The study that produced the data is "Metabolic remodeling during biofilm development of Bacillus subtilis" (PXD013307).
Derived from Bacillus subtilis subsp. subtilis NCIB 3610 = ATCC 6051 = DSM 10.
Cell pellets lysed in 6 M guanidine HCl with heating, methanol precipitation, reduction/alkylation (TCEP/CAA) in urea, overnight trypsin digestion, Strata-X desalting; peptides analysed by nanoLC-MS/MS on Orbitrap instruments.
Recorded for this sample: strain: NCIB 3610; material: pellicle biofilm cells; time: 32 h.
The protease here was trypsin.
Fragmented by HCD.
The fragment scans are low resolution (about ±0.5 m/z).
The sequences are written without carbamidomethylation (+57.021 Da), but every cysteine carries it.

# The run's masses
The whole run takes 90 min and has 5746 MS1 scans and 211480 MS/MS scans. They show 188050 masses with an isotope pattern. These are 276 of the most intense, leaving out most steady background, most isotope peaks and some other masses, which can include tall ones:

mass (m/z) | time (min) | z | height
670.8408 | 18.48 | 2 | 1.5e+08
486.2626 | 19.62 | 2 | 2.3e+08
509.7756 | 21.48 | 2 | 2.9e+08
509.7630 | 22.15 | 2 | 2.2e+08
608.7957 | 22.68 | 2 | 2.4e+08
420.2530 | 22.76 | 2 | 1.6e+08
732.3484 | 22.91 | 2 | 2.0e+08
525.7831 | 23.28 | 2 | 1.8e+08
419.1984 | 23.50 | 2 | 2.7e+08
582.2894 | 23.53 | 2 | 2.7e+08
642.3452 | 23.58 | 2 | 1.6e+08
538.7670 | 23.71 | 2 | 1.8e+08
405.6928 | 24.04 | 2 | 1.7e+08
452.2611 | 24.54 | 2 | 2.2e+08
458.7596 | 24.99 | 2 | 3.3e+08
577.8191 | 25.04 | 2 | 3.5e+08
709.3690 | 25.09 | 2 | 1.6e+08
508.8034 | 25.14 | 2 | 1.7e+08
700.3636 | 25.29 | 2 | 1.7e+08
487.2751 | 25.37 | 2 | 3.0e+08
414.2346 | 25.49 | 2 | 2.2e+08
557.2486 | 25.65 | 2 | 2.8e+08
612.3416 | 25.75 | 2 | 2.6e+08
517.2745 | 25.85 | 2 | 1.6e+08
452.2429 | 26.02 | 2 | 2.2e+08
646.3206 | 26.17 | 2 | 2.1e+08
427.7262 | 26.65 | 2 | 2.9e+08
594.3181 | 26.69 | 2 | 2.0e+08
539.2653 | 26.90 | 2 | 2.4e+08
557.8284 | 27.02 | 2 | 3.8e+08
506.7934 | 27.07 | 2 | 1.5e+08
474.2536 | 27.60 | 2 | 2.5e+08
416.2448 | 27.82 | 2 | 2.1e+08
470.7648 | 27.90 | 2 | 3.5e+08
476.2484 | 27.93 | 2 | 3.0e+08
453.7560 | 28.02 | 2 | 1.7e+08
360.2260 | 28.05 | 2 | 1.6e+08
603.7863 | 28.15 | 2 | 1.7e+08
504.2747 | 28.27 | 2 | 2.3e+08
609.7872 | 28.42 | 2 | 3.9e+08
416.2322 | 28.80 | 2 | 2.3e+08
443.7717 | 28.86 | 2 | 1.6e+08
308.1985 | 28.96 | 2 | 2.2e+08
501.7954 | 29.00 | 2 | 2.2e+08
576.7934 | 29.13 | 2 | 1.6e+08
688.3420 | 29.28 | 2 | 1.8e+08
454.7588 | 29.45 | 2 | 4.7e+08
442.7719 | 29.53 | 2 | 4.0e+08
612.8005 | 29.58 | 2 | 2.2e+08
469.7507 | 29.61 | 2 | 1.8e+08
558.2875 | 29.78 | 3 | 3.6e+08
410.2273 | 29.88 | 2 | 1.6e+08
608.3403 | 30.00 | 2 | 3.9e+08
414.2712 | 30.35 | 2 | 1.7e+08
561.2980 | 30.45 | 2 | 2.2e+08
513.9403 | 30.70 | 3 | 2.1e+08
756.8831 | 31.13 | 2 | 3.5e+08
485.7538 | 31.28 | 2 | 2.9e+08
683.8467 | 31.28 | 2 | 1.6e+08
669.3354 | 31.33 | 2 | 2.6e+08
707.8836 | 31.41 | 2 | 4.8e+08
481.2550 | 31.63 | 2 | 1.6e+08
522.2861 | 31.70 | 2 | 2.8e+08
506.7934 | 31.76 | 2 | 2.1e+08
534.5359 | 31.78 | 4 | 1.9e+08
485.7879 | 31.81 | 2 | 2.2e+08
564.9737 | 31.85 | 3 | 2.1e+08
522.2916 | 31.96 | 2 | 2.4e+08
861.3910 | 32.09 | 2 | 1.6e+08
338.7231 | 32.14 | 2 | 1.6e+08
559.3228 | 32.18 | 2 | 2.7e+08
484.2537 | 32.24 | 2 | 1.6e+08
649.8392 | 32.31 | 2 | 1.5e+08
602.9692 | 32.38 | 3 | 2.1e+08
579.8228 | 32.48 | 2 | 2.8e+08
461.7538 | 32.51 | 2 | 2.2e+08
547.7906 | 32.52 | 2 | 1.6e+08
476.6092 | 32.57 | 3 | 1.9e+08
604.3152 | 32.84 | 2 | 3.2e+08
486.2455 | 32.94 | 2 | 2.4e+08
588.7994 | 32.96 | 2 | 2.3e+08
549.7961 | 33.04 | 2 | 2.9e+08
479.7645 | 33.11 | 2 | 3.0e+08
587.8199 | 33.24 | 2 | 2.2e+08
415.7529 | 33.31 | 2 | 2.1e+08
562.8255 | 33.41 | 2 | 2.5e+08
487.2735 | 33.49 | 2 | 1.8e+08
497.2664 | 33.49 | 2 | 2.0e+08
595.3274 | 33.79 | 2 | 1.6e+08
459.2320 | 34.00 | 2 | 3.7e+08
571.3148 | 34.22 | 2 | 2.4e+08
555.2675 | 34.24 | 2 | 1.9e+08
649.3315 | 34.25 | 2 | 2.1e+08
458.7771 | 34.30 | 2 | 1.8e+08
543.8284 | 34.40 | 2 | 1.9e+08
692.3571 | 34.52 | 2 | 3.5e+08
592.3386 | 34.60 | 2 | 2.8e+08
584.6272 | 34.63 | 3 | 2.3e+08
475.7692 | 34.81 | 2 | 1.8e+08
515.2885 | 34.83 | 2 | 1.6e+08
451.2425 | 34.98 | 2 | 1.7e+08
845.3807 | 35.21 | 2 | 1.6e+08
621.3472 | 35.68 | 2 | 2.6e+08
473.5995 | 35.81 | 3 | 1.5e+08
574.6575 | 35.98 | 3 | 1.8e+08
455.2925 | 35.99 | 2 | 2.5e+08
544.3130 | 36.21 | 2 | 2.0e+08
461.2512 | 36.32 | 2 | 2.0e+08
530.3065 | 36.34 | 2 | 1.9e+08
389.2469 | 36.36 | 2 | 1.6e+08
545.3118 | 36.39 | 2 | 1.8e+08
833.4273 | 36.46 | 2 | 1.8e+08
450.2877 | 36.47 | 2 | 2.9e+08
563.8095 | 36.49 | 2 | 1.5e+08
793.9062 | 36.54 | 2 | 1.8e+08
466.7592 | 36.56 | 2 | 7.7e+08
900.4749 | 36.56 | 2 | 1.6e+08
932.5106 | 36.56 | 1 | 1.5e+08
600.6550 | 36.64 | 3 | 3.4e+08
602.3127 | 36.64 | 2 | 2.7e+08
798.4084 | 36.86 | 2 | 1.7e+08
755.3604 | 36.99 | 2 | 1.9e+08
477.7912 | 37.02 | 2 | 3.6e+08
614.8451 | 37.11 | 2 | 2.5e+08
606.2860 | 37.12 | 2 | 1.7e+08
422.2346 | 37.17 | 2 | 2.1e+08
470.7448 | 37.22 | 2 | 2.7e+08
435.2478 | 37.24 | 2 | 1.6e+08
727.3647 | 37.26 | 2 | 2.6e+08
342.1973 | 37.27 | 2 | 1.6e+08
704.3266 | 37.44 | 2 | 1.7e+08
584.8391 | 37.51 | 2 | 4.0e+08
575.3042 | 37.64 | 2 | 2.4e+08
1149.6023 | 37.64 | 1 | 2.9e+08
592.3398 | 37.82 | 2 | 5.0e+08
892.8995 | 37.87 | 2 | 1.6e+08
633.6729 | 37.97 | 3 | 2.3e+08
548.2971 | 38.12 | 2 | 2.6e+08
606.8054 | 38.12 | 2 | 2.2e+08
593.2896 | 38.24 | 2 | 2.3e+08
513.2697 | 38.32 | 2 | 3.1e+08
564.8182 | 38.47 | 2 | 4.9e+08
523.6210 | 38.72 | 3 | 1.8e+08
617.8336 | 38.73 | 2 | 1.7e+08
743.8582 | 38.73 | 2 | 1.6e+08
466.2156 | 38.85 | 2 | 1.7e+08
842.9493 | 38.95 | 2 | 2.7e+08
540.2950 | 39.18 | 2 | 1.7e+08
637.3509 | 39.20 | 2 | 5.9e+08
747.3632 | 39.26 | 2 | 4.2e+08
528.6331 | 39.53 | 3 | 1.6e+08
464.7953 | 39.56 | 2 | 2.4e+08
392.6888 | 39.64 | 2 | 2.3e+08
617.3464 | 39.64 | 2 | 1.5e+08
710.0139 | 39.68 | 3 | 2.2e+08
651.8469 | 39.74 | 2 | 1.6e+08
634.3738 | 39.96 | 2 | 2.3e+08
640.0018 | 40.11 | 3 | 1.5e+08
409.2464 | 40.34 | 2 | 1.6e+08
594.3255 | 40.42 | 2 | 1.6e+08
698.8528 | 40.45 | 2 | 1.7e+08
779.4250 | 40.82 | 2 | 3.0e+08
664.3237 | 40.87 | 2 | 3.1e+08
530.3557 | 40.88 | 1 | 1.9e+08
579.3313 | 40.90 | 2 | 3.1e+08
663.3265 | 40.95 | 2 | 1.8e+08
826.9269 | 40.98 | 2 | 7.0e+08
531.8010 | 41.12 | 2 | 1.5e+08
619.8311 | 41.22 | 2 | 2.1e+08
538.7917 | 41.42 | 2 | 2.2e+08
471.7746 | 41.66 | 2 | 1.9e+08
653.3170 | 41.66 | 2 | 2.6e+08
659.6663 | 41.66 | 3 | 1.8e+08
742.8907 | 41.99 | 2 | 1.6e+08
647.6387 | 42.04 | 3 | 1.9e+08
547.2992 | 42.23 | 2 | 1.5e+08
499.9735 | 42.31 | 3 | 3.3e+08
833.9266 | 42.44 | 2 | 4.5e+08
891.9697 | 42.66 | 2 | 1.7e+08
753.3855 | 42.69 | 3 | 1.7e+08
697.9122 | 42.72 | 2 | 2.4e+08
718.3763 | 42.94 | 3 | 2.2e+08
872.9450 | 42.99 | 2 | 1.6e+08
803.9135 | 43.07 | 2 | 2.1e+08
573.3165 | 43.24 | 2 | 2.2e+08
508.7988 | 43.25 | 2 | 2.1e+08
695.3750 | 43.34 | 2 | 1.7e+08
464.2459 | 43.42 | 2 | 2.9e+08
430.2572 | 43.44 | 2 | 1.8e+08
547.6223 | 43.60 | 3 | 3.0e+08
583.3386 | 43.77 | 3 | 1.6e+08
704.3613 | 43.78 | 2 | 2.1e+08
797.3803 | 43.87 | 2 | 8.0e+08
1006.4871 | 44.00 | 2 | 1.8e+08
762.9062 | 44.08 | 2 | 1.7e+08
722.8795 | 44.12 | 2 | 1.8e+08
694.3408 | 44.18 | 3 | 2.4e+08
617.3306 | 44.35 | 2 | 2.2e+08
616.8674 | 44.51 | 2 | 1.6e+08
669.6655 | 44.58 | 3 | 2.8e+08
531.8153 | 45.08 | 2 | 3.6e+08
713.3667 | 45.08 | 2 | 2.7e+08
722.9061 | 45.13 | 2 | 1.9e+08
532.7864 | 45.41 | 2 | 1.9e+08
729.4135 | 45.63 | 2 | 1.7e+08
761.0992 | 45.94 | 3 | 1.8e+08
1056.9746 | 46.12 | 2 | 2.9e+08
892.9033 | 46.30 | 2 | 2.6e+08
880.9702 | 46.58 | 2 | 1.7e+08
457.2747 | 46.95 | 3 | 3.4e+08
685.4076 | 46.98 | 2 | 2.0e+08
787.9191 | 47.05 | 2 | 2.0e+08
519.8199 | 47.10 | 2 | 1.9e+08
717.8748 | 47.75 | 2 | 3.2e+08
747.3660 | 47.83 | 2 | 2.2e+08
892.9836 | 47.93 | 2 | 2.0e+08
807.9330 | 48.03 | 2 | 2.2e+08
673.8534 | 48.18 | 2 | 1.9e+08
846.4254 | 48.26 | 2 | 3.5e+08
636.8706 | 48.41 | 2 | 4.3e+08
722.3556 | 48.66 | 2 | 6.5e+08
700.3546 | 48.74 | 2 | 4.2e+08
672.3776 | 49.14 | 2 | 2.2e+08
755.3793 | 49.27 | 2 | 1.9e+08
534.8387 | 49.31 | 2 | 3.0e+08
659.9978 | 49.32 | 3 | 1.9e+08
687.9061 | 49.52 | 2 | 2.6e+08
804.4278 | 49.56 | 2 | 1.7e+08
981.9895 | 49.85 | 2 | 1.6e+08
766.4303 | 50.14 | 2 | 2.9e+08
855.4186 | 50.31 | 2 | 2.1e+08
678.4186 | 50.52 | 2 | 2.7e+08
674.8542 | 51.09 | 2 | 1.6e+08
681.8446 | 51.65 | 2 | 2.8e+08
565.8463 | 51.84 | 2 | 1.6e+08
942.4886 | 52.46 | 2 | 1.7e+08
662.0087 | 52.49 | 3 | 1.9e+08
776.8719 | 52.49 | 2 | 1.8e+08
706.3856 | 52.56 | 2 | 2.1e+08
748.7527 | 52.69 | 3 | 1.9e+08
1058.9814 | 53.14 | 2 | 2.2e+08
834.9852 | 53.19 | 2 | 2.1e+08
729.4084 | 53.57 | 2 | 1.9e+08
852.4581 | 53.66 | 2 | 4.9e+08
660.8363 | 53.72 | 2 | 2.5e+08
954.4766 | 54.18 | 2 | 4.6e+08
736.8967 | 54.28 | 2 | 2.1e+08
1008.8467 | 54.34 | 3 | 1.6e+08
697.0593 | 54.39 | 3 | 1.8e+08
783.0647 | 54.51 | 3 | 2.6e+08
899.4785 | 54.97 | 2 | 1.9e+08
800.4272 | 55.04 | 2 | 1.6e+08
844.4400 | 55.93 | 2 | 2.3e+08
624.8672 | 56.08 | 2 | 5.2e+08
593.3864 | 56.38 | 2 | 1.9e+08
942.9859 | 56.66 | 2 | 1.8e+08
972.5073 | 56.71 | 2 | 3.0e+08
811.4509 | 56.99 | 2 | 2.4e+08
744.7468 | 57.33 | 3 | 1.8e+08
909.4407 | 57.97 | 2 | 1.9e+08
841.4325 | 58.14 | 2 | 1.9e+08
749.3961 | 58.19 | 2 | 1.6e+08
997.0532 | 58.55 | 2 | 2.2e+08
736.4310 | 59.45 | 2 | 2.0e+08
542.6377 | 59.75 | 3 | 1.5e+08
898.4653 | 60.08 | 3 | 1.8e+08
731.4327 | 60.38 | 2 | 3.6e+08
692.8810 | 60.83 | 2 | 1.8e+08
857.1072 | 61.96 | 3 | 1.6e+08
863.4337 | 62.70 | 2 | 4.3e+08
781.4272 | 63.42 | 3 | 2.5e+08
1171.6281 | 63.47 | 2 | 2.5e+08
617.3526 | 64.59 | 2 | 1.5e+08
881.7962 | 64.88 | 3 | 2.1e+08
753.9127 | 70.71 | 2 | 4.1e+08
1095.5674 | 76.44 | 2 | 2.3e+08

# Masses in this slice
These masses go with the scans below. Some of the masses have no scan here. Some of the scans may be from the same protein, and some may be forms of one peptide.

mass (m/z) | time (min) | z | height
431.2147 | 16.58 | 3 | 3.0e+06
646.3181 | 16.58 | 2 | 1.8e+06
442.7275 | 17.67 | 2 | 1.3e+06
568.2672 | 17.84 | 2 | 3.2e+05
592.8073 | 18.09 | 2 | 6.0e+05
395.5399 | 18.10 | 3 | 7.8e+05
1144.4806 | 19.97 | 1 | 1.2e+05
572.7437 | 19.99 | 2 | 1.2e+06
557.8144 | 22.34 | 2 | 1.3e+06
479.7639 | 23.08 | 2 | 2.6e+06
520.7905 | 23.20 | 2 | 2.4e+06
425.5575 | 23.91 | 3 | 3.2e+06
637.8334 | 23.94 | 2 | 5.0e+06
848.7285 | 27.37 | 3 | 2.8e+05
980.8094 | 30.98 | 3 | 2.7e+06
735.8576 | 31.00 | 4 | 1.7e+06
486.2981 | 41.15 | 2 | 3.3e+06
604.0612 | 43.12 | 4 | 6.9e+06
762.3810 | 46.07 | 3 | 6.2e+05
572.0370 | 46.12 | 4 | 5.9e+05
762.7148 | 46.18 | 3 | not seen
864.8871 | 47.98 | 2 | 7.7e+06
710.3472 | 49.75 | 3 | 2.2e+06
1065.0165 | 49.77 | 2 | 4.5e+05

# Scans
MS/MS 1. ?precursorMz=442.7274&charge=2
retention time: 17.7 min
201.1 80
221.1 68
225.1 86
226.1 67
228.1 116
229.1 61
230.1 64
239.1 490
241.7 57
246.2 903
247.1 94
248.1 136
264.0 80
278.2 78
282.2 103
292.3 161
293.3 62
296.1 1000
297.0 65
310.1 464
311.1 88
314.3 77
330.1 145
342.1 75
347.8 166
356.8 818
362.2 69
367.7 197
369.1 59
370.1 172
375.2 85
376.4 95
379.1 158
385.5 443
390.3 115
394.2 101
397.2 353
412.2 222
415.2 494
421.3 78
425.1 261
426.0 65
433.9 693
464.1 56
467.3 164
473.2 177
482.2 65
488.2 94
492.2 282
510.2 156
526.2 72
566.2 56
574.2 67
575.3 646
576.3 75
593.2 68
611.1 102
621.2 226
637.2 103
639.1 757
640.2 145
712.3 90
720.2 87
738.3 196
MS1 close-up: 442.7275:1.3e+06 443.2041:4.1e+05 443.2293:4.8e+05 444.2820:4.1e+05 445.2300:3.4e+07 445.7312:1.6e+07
Matched peaks:
y2: 246.2
y3: 375.2
y4: 488.2
y5: 575.3
y6: 712.3
y6^2+: 356.8
b3: 310.1
b4: 397.2
b5: 510.2
b6: 639.1
b7: 738.3
y2-18: 228.1
b4-18: 379.1
b5-18: 492.2
b6-18: 621.2
b7-18: 720.2
a3: 282.2
a4: 369.1
a5: 482.2
precursor-18^2+: 433.9
y5 iso1: 576.3
b6 iso1: 640.2
Match: DGHSIEVK
Reliability: 0.99

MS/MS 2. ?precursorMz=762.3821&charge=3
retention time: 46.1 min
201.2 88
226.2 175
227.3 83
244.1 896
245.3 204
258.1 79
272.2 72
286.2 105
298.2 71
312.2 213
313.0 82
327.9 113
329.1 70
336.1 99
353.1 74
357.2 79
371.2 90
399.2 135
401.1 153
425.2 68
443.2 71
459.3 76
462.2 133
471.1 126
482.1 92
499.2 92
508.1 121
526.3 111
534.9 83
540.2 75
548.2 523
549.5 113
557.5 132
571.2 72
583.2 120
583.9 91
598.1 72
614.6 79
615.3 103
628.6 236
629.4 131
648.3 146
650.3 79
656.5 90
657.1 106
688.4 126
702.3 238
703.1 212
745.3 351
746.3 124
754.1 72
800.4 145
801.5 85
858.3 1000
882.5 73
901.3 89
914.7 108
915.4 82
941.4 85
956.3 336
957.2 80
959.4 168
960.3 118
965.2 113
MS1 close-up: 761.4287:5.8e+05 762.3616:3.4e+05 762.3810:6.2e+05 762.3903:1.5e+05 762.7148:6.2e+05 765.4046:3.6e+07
Matched peaks:
y2: 244.1
y3: 357.2
y5: 571.2
y8: 882.5
b3: 401.1
b3^2+: 201.2
b7: 745.3
b9: 959.4
b12^2+: 702.3
b14^2+: 800.4
b17^2+: 965.2
b9-18: 941.4
a2: 258.1
b2 or y5^2+: 286.2
b8 or b15^2+: 858.3
y16^2+ or b16^2+: 914.7
b7 iso1: 746.3
b9 iso1: 960.3
Match: REDGSAELTHCFPVDITIPK
Reliability: 0.99

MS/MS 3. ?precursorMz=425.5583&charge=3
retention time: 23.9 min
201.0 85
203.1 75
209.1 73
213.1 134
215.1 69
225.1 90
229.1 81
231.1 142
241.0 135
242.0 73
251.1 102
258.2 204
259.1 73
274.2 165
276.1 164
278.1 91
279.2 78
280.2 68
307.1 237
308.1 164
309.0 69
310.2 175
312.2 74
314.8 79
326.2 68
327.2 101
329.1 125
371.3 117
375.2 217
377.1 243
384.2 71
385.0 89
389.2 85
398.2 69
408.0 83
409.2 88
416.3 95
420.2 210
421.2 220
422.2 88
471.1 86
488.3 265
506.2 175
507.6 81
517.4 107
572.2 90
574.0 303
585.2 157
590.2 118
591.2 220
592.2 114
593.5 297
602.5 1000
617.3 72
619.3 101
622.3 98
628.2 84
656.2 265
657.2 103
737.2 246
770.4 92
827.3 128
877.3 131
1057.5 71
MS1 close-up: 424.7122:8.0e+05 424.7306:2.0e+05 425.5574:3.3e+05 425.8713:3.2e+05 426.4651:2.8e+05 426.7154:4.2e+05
Matched peaks:
y2: 276.1
y3: 377.1
y4: 506.2
y5: 619.3
y5^2+: 310.2
y7: 877.3
y8^2+: 517.4
y9^2+: 574.0
y10^2+: 602.5
b4: 398.2
b6: 656.2
b6^2+: 329.1
b6 iso1: 657.2
Match: AGLREELETEK
Reliability: 0.99

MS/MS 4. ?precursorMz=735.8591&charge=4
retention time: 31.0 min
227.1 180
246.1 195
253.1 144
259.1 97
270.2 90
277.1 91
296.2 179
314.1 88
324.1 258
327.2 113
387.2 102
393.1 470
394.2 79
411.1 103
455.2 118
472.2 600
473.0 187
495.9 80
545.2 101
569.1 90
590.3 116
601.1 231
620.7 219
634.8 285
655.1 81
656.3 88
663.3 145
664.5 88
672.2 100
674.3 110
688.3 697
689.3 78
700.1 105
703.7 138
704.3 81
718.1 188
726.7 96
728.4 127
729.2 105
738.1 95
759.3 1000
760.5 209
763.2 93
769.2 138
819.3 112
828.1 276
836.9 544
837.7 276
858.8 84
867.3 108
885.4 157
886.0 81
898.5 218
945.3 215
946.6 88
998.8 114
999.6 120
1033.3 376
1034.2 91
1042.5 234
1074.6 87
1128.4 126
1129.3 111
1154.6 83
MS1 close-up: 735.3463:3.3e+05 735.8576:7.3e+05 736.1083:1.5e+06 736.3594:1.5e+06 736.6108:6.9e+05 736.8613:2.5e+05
Matched peaks:
y2: 246.1
y4: 472.2
y5: 601.1
y6: 688.3
y7: 759.3
y9: 945.3
y12^2+: 634.8
b6: 656.3
b10: 1128.4
b15^2+: 836.9
b16^2+: 885.4
y4-17: 455.2
b19-18^2+ or b19-17^2+: 1033.3
y4 iso1: 473.0
y6 iso1: 689.3
y7 iso1: 760.5
b10 iso1: 1129.3
Match: AGLREELETEKAESEPPESVASEPEAR
Reliability: 0.99

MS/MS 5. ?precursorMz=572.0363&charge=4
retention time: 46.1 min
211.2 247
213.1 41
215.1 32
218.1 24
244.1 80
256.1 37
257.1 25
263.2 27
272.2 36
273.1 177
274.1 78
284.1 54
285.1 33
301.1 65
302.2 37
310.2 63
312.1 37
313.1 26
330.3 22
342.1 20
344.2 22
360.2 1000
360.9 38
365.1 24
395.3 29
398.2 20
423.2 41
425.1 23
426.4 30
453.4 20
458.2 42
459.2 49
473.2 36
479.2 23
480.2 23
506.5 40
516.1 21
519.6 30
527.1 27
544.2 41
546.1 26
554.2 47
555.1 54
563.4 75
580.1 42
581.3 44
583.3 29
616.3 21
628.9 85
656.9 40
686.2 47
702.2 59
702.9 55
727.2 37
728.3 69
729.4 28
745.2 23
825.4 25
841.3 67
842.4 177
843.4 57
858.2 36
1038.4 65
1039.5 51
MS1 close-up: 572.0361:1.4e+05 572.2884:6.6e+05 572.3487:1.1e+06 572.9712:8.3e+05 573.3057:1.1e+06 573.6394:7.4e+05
Matched peaks:
y2: 244.1
y6: 686.2
b5^2+: 273.1
b6: 616.3
b7: 745.2
b8: 858.2
b11^2+: 628.9
b10-18^3+: 360.2
Match: REDGSAELTHCFPVDITIPK
Reliability: 0.99

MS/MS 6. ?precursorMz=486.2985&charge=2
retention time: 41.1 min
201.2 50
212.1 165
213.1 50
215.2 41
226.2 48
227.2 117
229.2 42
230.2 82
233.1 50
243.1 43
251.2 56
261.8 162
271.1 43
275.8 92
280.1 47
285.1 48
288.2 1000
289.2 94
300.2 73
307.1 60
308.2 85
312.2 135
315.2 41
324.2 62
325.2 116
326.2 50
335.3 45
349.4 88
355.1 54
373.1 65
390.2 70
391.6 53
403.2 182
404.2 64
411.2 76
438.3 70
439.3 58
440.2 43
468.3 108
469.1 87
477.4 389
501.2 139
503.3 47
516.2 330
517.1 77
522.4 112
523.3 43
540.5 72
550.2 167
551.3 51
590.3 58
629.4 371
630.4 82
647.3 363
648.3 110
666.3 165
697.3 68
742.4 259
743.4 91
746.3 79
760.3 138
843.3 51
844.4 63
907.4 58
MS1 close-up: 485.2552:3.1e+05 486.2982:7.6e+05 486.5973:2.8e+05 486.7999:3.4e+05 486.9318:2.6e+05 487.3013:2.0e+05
Matched peaks:
y2: 288.2
y3: 403.2
y4: 516.2
y5: 629.4
y6: 742.4
b2: 230.2
y2-17: 271.1
b2-18: 212.1
b3-18: 325.2
b4-18: 438.3
b6-18: 666.3
precursor-18^2+: 477.4
y3 iso1: 404.2
y4 iso1: 517.1
y5 iso1: 630.4
y6 iso1: 743.4
Match: QTIIIDIR
Reliability: 0.98

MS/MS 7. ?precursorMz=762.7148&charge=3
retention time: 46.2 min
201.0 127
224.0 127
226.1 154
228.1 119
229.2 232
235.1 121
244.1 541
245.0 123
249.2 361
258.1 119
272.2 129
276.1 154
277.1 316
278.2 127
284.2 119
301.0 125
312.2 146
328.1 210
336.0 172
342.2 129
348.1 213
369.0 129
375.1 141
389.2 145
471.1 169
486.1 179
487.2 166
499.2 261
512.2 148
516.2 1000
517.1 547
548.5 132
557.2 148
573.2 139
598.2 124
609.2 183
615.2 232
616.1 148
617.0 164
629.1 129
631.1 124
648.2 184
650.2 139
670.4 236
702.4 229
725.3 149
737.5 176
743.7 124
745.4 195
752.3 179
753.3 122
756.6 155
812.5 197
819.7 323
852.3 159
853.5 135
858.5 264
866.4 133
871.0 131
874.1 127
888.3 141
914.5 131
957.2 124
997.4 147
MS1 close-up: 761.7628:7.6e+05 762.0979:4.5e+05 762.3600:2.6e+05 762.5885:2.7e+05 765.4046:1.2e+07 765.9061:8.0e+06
Matched peaks:
y2: 244.1
y15^2+: 871.0
b7: 745.4
b8: 858.5
b12^2+: 702.4
a2: 258.1
b11^2+ or y17^3+: 629.1
b16^2+ or y16^2+: 914.5
precursor-18^3+: 756.6
Match: REDGSAELTHCFPVDITIPK via the M+1 peak
Reliability: 0.95

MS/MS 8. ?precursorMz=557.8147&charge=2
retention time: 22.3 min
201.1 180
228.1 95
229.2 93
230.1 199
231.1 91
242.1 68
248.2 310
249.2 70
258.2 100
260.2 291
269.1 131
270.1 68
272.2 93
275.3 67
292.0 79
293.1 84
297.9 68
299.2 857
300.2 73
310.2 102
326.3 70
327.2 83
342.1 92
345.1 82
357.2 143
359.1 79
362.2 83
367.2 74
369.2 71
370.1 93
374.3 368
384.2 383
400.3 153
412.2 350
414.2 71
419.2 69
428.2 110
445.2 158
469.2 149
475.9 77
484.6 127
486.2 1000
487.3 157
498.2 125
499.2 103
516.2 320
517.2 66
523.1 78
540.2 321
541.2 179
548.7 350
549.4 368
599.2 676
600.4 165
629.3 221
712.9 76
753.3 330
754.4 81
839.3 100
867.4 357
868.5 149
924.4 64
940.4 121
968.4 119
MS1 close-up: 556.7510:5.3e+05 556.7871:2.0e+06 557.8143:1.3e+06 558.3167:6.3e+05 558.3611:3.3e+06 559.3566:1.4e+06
Matched peaks:
y2: 248.2
y3: 362.2
y4: 419.2
y5: 516.2
y6: 629.3
b2: 270.1
b4: 486.2
b5: 599.2
b7: 753.3
b8: 867.4
b9: 968.4
y2-18: 230.1
y3-17: 345.1
y5-18: 498.2
y8-18^2+: 414.2
b4-17: 469.2
a2: 242.1
y9-18 or a9: 940.4
precursor-18^2+: 548.7
b4 iso1: 487.3
y5 iso1: 517.2
b5 iso1: 600.4
b7 iso1: 754.4
b8 iso1: 868.5
Match: RLTDLPGNTK
Reliability: 0.99

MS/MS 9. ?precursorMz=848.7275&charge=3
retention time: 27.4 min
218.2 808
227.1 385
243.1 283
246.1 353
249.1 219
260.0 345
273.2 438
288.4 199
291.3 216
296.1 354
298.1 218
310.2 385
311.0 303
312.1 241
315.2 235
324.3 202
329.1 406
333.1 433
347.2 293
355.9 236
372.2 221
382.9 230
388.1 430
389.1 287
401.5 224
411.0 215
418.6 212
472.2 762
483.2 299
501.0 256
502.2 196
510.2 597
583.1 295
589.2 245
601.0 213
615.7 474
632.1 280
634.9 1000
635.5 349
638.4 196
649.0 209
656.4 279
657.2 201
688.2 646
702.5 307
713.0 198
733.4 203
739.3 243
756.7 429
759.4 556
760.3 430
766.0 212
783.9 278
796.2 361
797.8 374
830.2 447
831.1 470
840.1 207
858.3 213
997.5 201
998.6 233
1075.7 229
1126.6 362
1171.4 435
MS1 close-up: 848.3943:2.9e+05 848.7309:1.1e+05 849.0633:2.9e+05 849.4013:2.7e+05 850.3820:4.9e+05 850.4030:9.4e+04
Matched peaks:
y2: 246.1
y4: 472.2
y5: 601.0
y6: 688.2
y7: 759.4
y8: 858.3
y11: 1171.4
y12^2+: 634.9
b3: 372.2
b4: 501.0
b11^2+: 638.4
y5-18: 583.1
b4-18: 483.2
Match: EELETEKAESEPPESVASEPEAR via the M+1 peak
Reliability: 0.90

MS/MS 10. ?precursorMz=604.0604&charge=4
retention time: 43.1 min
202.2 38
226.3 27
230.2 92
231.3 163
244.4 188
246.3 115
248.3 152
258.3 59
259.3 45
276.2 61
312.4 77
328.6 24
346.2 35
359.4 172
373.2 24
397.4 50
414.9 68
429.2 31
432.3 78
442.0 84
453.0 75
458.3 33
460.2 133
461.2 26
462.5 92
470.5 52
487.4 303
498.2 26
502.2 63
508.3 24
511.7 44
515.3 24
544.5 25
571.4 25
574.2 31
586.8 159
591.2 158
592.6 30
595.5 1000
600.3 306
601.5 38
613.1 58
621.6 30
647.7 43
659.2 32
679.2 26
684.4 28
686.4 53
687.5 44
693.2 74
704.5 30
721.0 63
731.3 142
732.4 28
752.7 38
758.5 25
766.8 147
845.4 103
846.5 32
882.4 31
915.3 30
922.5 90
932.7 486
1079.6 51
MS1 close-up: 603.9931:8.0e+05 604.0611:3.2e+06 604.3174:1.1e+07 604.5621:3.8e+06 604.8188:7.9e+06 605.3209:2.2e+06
Against scan 2, the neutral mass is about 128.09 Da heavier. The peaks in common include that scan's y2, y5 and y8.
Matched peaks:
y2: 244.4
y4: 458.3
y5: 571.4
y6: 686.4
y8: 882.4
y8^2+: 442.0
y10^2+: 595.5
b10^2+: 544.5
b12^3+: 462.5
b13^2+: 766.8
a8: 845.4
Match: KREDGSAELTHCFPVDITIPK
Reliability: 0.90

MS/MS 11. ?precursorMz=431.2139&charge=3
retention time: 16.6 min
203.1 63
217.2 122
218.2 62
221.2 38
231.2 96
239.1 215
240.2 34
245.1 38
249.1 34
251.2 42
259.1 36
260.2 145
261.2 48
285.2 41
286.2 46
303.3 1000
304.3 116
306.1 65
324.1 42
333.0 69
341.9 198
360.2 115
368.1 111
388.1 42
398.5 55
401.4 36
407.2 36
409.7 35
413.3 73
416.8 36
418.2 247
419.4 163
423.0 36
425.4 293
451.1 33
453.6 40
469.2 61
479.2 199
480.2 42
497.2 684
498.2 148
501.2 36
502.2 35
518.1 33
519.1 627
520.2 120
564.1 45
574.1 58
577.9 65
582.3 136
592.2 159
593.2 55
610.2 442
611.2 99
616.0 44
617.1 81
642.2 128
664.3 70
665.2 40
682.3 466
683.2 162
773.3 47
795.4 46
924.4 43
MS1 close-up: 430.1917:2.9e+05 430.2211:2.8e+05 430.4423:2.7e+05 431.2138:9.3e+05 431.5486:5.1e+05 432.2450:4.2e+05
Matched peaks:
y2: 303.3
y3: 418.2
y4: 519.1
y4^2+: 260.2
y5: 682.3
y5^2+: 341.9
y6: 795.4
y7: 924.4
b2: 239.1
b3: 368.1
b4: 497.2
b5: 610.2
b6: 773.3
y2-18: 285.2
y5-18: 664.3
b4-18: 479.2
a4: 469.2
precursor-18^3+: 425.4
b4-18 iso1: 480.2
b4 iso1: 498.2
y4 iso1: 520.2
b5 iso1: 611.2
y5-18 iso1: 665.2
y5 iso1: 683.2
Match: HTEEIYTDKR
Reliability: 0.99

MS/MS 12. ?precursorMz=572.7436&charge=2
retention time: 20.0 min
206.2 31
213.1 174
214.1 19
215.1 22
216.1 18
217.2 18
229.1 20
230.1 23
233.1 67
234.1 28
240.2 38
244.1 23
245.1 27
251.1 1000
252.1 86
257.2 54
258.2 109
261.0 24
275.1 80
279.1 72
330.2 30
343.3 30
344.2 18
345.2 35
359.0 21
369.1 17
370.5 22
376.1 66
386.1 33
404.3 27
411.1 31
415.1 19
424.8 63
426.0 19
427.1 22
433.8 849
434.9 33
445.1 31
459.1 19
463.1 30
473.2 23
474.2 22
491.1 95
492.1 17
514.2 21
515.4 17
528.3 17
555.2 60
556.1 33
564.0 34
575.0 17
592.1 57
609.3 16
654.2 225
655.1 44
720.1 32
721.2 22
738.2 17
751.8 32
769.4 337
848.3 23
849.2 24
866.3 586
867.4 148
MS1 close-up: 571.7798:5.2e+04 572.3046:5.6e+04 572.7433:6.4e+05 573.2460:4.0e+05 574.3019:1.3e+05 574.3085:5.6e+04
Matched peaks:
y2: 275.1
y3: 404.3
y6: 769.4
y7: 866.3
y7^2+: 433.8
b2: 279.1
b3: 376.1
b5: 654.2
y2-18: 257.2
y2-17: 258.2
y7-18: 848.3
b2-18: 261.0
a2: 251.1
b4 or y4: 491.1
b5 iso1: 655.1
y7 iso1: 867.4
Match: DYPDYSEQK
Reliability: 0.99

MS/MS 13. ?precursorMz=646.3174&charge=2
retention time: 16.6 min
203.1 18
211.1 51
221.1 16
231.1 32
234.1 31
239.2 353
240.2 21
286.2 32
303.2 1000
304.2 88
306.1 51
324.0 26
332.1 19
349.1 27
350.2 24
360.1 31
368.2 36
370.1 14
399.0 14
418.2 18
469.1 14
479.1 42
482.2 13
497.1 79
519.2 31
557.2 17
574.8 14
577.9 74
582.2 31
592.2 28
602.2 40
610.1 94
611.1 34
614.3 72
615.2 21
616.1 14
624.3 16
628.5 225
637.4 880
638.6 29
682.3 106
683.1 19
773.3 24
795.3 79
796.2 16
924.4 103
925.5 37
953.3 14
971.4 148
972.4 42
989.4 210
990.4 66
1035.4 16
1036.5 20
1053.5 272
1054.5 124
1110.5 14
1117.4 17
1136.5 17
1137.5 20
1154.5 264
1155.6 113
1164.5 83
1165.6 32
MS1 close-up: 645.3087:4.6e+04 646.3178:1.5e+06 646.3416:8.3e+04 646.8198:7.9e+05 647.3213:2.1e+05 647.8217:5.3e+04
Same neutral mass as scan 11, at another charge and at about the same time. Shared peaks include scan 11's b5, b6, y2, y3, y4, y5, y6 and y7.
Matched peaks:
y2: 303.2
y3: 418.2
y4: 519.2
y5: 682.3
y6: 795.3
y7: 924.4
y8: 1053.5
y9: 1154.5
y9^2+: 577.9
b2: 239.2
b3: 368.2
b4: 497.1
b5: 610.1
b6: 773.3
b8: 989.4
y2-17: 286.2
y9-17: 1137.5
b4-18: 479.1
b5-18: 592.2
b8-18: 971.4
a2: 211.1
a5: 582.2
precursor-18^2+: 637.4
b5 iso1: 611.1
y5 iso1: 683.1
y6 iso1: 796.2
y7 iso1: 925.5
b8-18 iso1: 972.4
b8 iso1: 990.4
y8 iso1: 1054.5
y9 iso1: 1155.6
Match: HTEEIYTDKR
Reliability: 0.99

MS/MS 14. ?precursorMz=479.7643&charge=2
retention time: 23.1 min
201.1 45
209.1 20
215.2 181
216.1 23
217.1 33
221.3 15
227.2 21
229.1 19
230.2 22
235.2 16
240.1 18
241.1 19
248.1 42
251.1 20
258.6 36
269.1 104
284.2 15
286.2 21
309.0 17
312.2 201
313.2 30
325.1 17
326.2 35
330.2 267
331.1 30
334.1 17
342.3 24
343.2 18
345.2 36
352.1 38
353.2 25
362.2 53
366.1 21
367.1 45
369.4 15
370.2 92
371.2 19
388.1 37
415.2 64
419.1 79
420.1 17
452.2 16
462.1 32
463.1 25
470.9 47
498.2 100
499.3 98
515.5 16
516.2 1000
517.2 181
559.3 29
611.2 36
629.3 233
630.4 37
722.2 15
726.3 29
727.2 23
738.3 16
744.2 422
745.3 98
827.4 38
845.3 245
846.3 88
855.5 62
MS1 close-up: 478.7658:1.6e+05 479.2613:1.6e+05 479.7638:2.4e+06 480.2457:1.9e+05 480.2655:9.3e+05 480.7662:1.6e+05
Against scan 8, this peptide measures about 156.10 Da lighter. Shared peaks include scan 8's y2, y3, y4, y5 and y6. Shifted by that mass: scan 8's b4 to 330.2 (b3 here).
Matched peaks:
y2: 248.1
y3: 362.2
y4: 419.1
y5: 516.2
y5^2+: 258.6
y6: 629.3
y7: 744.2
y8: 845.3
b2: 215.2
b3: 330.2
y2-18: 230.2
y3-17: 345.2
y5-18: 498.2
y7-18: 726.3
y8-18: 827.4
b3-18: 312.2
a4: 415.2
y4 iso1: 420.1
y5 iso1: 517.2
y6 iso1: 630.4
y7 iso1: 745.3
y8 iso1: 846.3
Match: LTDLPGNTK
Reliability: 0.99

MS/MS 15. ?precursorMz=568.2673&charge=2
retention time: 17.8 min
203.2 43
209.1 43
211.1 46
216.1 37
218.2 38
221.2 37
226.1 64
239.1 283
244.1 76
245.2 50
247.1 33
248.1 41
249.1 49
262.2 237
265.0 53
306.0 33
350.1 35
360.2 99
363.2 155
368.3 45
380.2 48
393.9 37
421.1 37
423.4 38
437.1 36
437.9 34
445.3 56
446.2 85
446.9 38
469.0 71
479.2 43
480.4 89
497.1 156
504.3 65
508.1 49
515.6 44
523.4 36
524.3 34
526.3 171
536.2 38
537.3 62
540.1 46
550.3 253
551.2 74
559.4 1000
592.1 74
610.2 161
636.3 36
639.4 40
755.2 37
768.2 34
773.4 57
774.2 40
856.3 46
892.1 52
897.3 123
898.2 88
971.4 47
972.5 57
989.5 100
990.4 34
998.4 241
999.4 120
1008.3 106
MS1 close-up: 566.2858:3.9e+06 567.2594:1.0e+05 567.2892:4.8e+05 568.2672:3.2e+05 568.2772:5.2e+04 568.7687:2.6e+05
Compared with scan 11, the neutral mass is about 156.10 Da lighter. Recurring here: that scan's b2, b4, b5 and b6. Shifted by that mass: scan 11's y3 to 262.2 (y2 here), y4 to 363.2 (y3 here), y5 to 526.3 (y4 here), y6 to 639.4 (y5 here).
Matched peaks:
y2: 262.2
y3: 363.2
y4: 526.3
y5: 639.4
y7: 897.3
y8: 998.4
b2: 239.1
b4: 497.1
b5: 610.2
b6: 773.4
b8: 989.5
y2-18: 244.1
b2-18: 221.2
b3-18: 350.1
b4-18: 479.2
b6-18: 755.2
b7-18: 856.3
b8-18: 971.4
a2: 211.1
precursor-18^2+: 559.4
y7 iso1: 898.2
b8 iso1: 990.4
y8 iso1: 999.4
Match: HTEEIYTDK
Reliability: 0.99

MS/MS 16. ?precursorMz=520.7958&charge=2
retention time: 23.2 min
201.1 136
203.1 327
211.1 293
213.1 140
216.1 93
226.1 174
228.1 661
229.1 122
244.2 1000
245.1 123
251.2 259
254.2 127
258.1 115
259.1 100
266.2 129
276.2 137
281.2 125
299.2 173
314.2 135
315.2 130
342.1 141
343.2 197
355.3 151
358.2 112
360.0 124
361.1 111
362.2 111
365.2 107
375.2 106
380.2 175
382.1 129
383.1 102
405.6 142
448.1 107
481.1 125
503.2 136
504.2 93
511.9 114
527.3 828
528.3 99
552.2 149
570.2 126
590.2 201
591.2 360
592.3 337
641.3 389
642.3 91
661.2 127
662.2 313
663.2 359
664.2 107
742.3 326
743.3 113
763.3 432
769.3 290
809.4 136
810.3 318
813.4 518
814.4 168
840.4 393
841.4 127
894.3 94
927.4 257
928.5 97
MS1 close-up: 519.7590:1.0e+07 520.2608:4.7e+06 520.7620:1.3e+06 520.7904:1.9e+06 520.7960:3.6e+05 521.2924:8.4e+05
Matched peaks:
y2: 244.2
y3: 343.2
y5: 527.3
y6: 641.3
y7: 742.3
y8: 813.4
y9: 927.4
b2: 228.1
b3: 299.2
b9: 894.3
y2-18: 226.1
b2-17: 211.1
b3-18: 281.2
b4-18: 382.1
precursor-18^2+: 511.9
y5 iso1: 528.3
y6 iso1: 642.3
y7 iso1: 743.3
y8 iso1: 814.4
y9 iso1: 928.5
Match: LNATNPSVPK
Reliability: 0.90

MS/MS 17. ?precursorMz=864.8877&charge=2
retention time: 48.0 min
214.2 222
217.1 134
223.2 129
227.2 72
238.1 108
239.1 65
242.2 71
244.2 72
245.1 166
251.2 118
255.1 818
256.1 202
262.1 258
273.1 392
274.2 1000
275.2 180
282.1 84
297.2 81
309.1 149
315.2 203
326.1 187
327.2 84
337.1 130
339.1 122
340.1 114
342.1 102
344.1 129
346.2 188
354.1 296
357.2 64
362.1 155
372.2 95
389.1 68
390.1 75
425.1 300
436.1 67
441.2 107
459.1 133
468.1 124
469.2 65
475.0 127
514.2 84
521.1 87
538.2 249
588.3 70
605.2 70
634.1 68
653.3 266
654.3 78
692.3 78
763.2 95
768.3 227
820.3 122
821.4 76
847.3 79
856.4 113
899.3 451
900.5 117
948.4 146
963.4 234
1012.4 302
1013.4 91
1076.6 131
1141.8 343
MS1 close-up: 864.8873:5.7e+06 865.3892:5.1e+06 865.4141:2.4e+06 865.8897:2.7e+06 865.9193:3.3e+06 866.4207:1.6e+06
Matched peaks:
y2: 262.1
y3: 425.1
y4: 538.2
y5: 653.3
y6: 768.3
y7: 899.3
y8: 1012.4
b3: 273.1
b4: 372.2
b5: 459.1
b6: 588.3
y2-18: 244.2
b3-18: 255.1
b4-18: 354.1
b5-18: 441.2
a4: 344.1
a3 or y2-17: 245.1
y5 iso1: 654.3
y7 iso1: 900.5
y8 iso1: 1013.4
Match: GQSVSEEIMDDLYDK
Reliability: 0.99

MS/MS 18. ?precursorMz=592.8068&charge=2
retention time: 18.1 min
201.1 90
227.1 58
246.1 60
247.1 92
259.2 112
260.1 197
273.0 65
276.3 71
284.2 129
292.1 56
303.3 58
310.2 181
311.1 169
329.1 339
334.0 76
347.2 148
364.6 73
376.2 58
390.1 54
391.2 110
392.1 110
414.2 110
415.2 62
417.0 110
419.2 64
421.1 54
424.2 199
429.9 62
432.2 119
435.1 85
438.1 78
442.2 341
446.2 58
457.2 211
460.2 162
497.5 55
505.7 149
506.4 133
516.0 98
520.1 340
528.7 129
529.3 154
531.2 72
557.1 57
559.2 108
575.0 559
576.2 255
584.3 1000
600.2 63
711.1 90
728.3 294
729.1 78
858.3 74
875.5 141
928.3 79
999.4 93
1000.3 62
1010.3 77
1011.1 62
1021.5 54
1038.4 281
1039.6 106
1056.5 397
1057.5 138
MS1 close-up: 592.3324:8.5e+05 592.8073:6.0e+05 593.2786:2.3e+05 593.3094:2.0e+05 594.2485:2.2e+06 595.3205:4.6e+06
Matched peaks:
y2: 310.2
y3: 457.2
y8: 999.4
y9: 1056.5
y9^2+: 528.7
b3: 273.0
b7: 728.3
b8: 875.5
b9: 1038.4
y2-18: 292.1
b8-17: 858.3
b9-17: 1021.5
b9^2+ or y9-18^2+: 520.1
b7 iso1: 729.1
y8 iso1: 1000.3
b9 iso1: 1039.6
y9 iso1: 1057.5
Match: KGSSRPDFYK
Reliability: 0.99

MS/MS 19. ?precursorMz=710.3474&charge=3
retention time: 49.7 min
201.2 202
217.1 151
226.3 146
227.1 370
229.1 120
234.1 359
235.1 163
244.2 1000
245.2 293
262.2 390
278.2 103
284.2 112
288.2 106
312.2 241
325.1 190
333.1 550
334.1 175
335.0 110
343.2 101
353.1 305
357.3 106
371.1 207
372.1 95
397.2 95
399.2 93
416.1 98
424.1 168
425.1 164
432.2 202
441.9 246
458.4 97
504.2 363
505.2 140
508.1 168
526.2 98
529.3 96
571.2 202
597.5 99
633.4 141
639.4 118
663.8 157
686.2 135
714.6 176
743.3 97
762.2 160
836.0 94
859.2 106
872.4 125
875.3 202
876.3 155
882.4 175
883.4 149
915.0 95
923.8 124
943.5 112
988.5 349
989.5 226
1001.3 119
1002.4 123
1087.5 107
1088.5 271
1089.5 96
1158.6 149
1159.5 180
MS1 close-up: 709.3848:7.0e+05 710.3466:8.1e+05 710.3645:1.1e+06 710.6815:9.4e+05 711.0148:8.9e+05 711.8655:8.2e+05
Compared with scan 2, the neutral mass is about 156.10 Da lighter. The peaks in common include scan 2's y2, y3, y5 and y8.
Matched peaks:
y2: 244.2
y3: 357.3
y4: 458.4
y5: 571.2
y6: 686.2
y8: 882.4
y12^2+: 714.6
b4-18: 371.1
a2: 217.1
b2-18 or y2-17: 227.1
y8^2+ or b5-18: 441.9
y11^2+ or b12-18^2+: 663.8
b17^2+ or y17^2+: 943.5
Match: EDGSAELTHCFPVDITIPK
Reliability: 0.99

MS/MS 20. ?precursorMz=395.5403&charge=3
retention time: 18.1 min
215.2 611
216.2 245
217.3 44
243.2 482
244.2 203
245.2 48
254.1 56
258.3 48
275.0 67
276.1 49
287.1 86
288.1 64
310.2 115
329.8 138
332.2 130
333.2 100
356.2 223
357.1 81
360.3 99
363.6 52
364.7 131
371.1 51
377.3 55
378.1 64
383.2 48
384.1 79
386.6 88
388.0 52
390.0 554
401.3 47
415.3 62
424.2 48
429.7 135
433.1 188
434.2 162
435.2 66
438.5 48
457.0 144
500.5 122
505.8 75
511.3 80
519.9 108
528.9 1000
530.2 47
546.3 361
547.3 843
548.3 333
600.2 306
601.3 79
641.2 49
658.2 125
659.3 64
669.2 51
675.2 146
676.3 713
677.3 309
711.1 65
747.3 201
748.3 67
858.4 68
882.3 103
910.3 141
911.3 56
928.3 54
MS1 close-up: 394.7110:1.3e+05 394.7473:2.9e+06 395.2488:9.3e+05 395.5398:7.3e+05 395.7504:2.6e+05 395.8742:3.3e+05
Matched peaks:
y2: 310.2
y5: 669.2
y7^2+: 457.0
y8^2+: 500.5
y9^2+: 528.9
b4: 360.3
b7^2+: 364.7
b8^2+: 438.5
a4: 332.2
b9^2+ or y9-18^2+: 519.9
Match: KGSSRPDFYK
Reliability: 0.99

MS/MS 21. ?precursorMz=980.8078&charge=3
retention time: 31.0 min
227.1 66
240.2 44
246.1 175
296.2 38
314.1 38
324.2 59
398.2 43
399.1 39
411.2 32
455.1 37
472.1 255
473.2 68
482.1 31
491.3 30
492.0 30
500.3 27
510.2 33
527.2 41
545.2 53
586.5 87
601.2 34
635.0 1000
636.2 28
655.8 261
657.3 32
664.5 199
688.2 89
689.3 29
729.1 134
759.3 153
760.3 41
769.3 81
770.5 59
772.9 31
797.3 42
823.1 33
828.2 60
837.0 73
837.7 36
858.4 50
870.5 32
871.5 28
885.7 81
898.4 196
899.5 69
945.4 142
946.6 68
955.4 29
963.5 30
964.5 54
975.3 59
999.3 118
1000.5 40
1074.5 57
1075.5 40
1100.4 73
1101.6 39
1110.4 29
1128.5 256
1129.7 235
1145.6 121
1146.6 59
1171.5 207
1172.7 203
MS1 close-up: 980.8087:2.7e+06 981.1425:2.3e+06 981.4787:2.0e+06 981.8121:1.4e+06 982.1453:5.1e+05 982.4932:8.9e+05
The same neutral mass as scan 4, in a different charge state and at about the same time. Recurring here: that scan's b16^2+, y2, y4, y5, y6, y7, y9 and y12^2+.
Matched peaks:
y2: 246.1
y4: 472.1
y5: 601.2
y6: 688.2
y7: 759.3
y8: 858.4
y9: 945.4
y10: 1074.5
y11: 1171.5
y11^2+: 586.5
y12^2+: 635.0
b4: 398.2
b5: 527.2
b7: 769.3
b8: 898.4
b9: 999.3
b10: 1128.5
b12^2+: 664.5
b13^2+: 729.1
b15^2+: 837.0
b16^2+: 885.7
y4-17: 455.1
b5-17: 510.2
b10-18: 1110.4
a10: 1100.4
y6 iso1: 689.3
y7 iso1: 760.3
b8 iso1: 899.5
b9 iso1: 1000.5
y10 iso1: 1075.5
Match: AGLREELETEKAESEPPESVASEPEAR
Reliability: 0.99

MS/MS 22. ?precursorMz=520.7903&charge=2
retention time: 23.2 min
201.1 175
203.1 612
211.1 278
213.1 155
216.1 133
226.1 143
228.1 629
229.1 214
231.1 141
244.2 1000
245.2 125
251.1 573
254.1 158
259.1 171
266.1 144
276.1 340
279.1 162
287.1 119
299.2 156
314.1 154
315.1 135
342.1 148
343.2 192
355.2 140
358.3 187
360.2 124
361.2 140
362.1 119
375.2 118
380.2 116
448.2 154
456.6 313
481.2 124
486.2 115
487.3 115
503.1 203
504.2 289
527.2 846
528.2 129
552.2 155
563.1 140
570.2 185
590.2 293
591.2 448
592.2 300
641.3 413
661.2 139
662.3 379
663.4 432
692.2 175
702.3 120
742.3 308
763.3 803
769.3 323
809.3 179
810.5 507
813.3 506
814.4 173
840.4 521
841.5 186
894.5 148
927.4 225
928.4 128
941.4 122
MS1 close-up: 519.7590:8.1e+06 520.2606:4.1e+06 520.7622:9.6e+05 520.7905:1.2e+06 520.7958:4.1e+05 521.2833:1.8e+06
Same precursor as scan 16 and at about the same time. The peaks in common include scan 16's b9, y2, y3, y5, y6, y7, y8 and y9.
Matched peaks:
y2: 244.2
y3: 343.2
y5: 527.2
y6: 641.3
y7: 742.3
y8: 813.3
y9: 927.4
b2: 228.1
b3: 299.2
b9: 894.5
b2-17: 211.1
a5: 486.2
y5 iso1: 528.2
y8 iso1: 814.4
y9 iso1: 928.4
Match: LNATNPSVPK
Reliability: 0.99

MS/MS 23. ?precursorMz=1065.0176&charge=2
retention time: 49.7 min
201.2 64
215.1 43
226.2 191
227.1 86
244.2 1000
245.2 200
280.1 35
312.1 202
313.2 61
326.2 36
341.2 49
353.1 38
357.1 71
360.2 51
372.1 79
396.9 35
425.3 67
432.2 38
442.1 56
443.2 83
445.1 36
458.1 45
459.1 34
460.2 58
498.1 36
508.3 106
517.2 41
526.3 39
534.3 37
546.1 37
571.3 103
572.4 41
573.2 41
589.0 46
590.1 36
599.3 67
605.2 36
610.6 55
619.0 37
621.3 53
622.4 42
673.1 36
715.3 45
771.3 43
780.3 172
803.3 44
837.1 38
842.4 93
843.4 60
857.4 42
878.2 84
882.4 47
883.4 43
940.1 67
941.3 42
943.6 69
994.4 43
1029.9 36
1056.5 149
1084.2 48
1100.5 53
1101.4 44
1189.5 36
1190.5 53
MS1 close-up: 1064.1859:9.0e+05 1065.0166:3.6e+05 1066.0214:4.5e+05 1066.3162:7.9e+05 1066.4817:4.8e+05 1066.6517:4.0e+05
Same neutral mass as scan 19, in a different charge state and at about the same time. Shared peaks include that scan's y2, y3, y5 and y8.
Matched peaks:
y2: 244.2
y3: 357.1
y5: 571.3
y8: 882.4
y10: 1189.5
b5: 460.2
b8: 803.3
b10: 1100.5
y2-18: 226.2
b5-18: 442.1
b5-17: 443.2
a5: 432.2
y5 iso1: 572.4
b10 iso1: 1101.4
Match: EDGSAELTHCFPVDITIPK
Reliability: 0.99

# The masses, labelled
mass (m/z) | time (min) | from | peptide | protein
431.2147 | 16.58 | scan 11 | HTEEIYTDKR | spoVID
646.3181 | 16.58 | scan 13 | HTEEIYTDKR | spoVID
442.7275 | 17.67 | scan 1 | DGHSIEVK | zpaO
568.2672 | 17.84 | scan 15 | HTEEIYTDK | spoVID
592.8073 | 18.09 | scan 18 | KGSSRPDFYK | zpaO
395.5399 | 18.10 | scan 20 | KGSSRPDFYK | zpaO
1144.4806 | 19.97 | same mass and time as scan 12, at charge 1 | DYPDYSEQK | zpaO
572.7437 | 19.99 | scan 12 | DYPDYSEQK | zpaO
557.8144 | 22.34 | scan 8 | RLTDLPGNTK | zpaO
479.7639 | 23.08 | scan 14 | LTDLPGNTK | zpaO
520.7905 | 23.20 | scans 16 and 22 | LNATNPSVPK | zpaO
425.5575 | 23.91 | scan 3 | AGLREELETEK | spoVID
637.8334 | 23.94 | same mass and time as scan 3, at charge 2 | AGLREELETEK | spoVID
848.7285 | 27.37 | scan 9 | EELETEKAESEPPESVASEPEAR via the M+1 peak | spoVID
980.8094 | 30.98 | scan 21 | AGLREELETEKAESEPPESVASEPEAR | spoVID
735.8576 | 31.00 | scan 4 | AGLREELETEKAESEPPESVASEPEAR | spoVID
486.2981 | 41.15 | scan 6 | QTIIIDIR | zpaO
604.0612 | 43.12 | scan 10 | KREDGSAELTHCFPVDITIPK | spoVID
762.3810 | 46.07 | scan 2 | REDGSAELTHCFPVDITIPK | spoVID
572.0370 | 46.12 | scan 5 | REDGSAELTHCFPVDITIPK | spoVID
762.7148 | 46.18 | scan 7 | REDGSAELTHCFPVDITIPK via the M+1 peak | spoVID
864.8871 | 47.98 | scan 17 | GQSVSEEIMDDLYDK | zpaO
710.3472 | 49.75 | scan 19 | EDGSAELTHCFPVDITIPK | spoVID
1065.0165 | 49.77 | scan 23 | EDGSAELTHCFPVDITIPK | spoVID

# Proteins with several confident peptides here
- Scans 1, 6, 8, 12, 14, 16, 17, 18, 20 and 22: 8 peptides of Phage integrase (zpaO, S5DPV4). These scans cover residues 406-415, 429-437, 450-467 and 491-523 of its 539 residues.
- Scans 2, 3, 4, 5, 7, 9, 10, 11, 13, 15, 19, 21 and 23: 8 peptides of Stage VI sporulation protein D (spoVID, P37963). These scans cover residues 63-72, 79-99 and 199-225 of its 575 residues.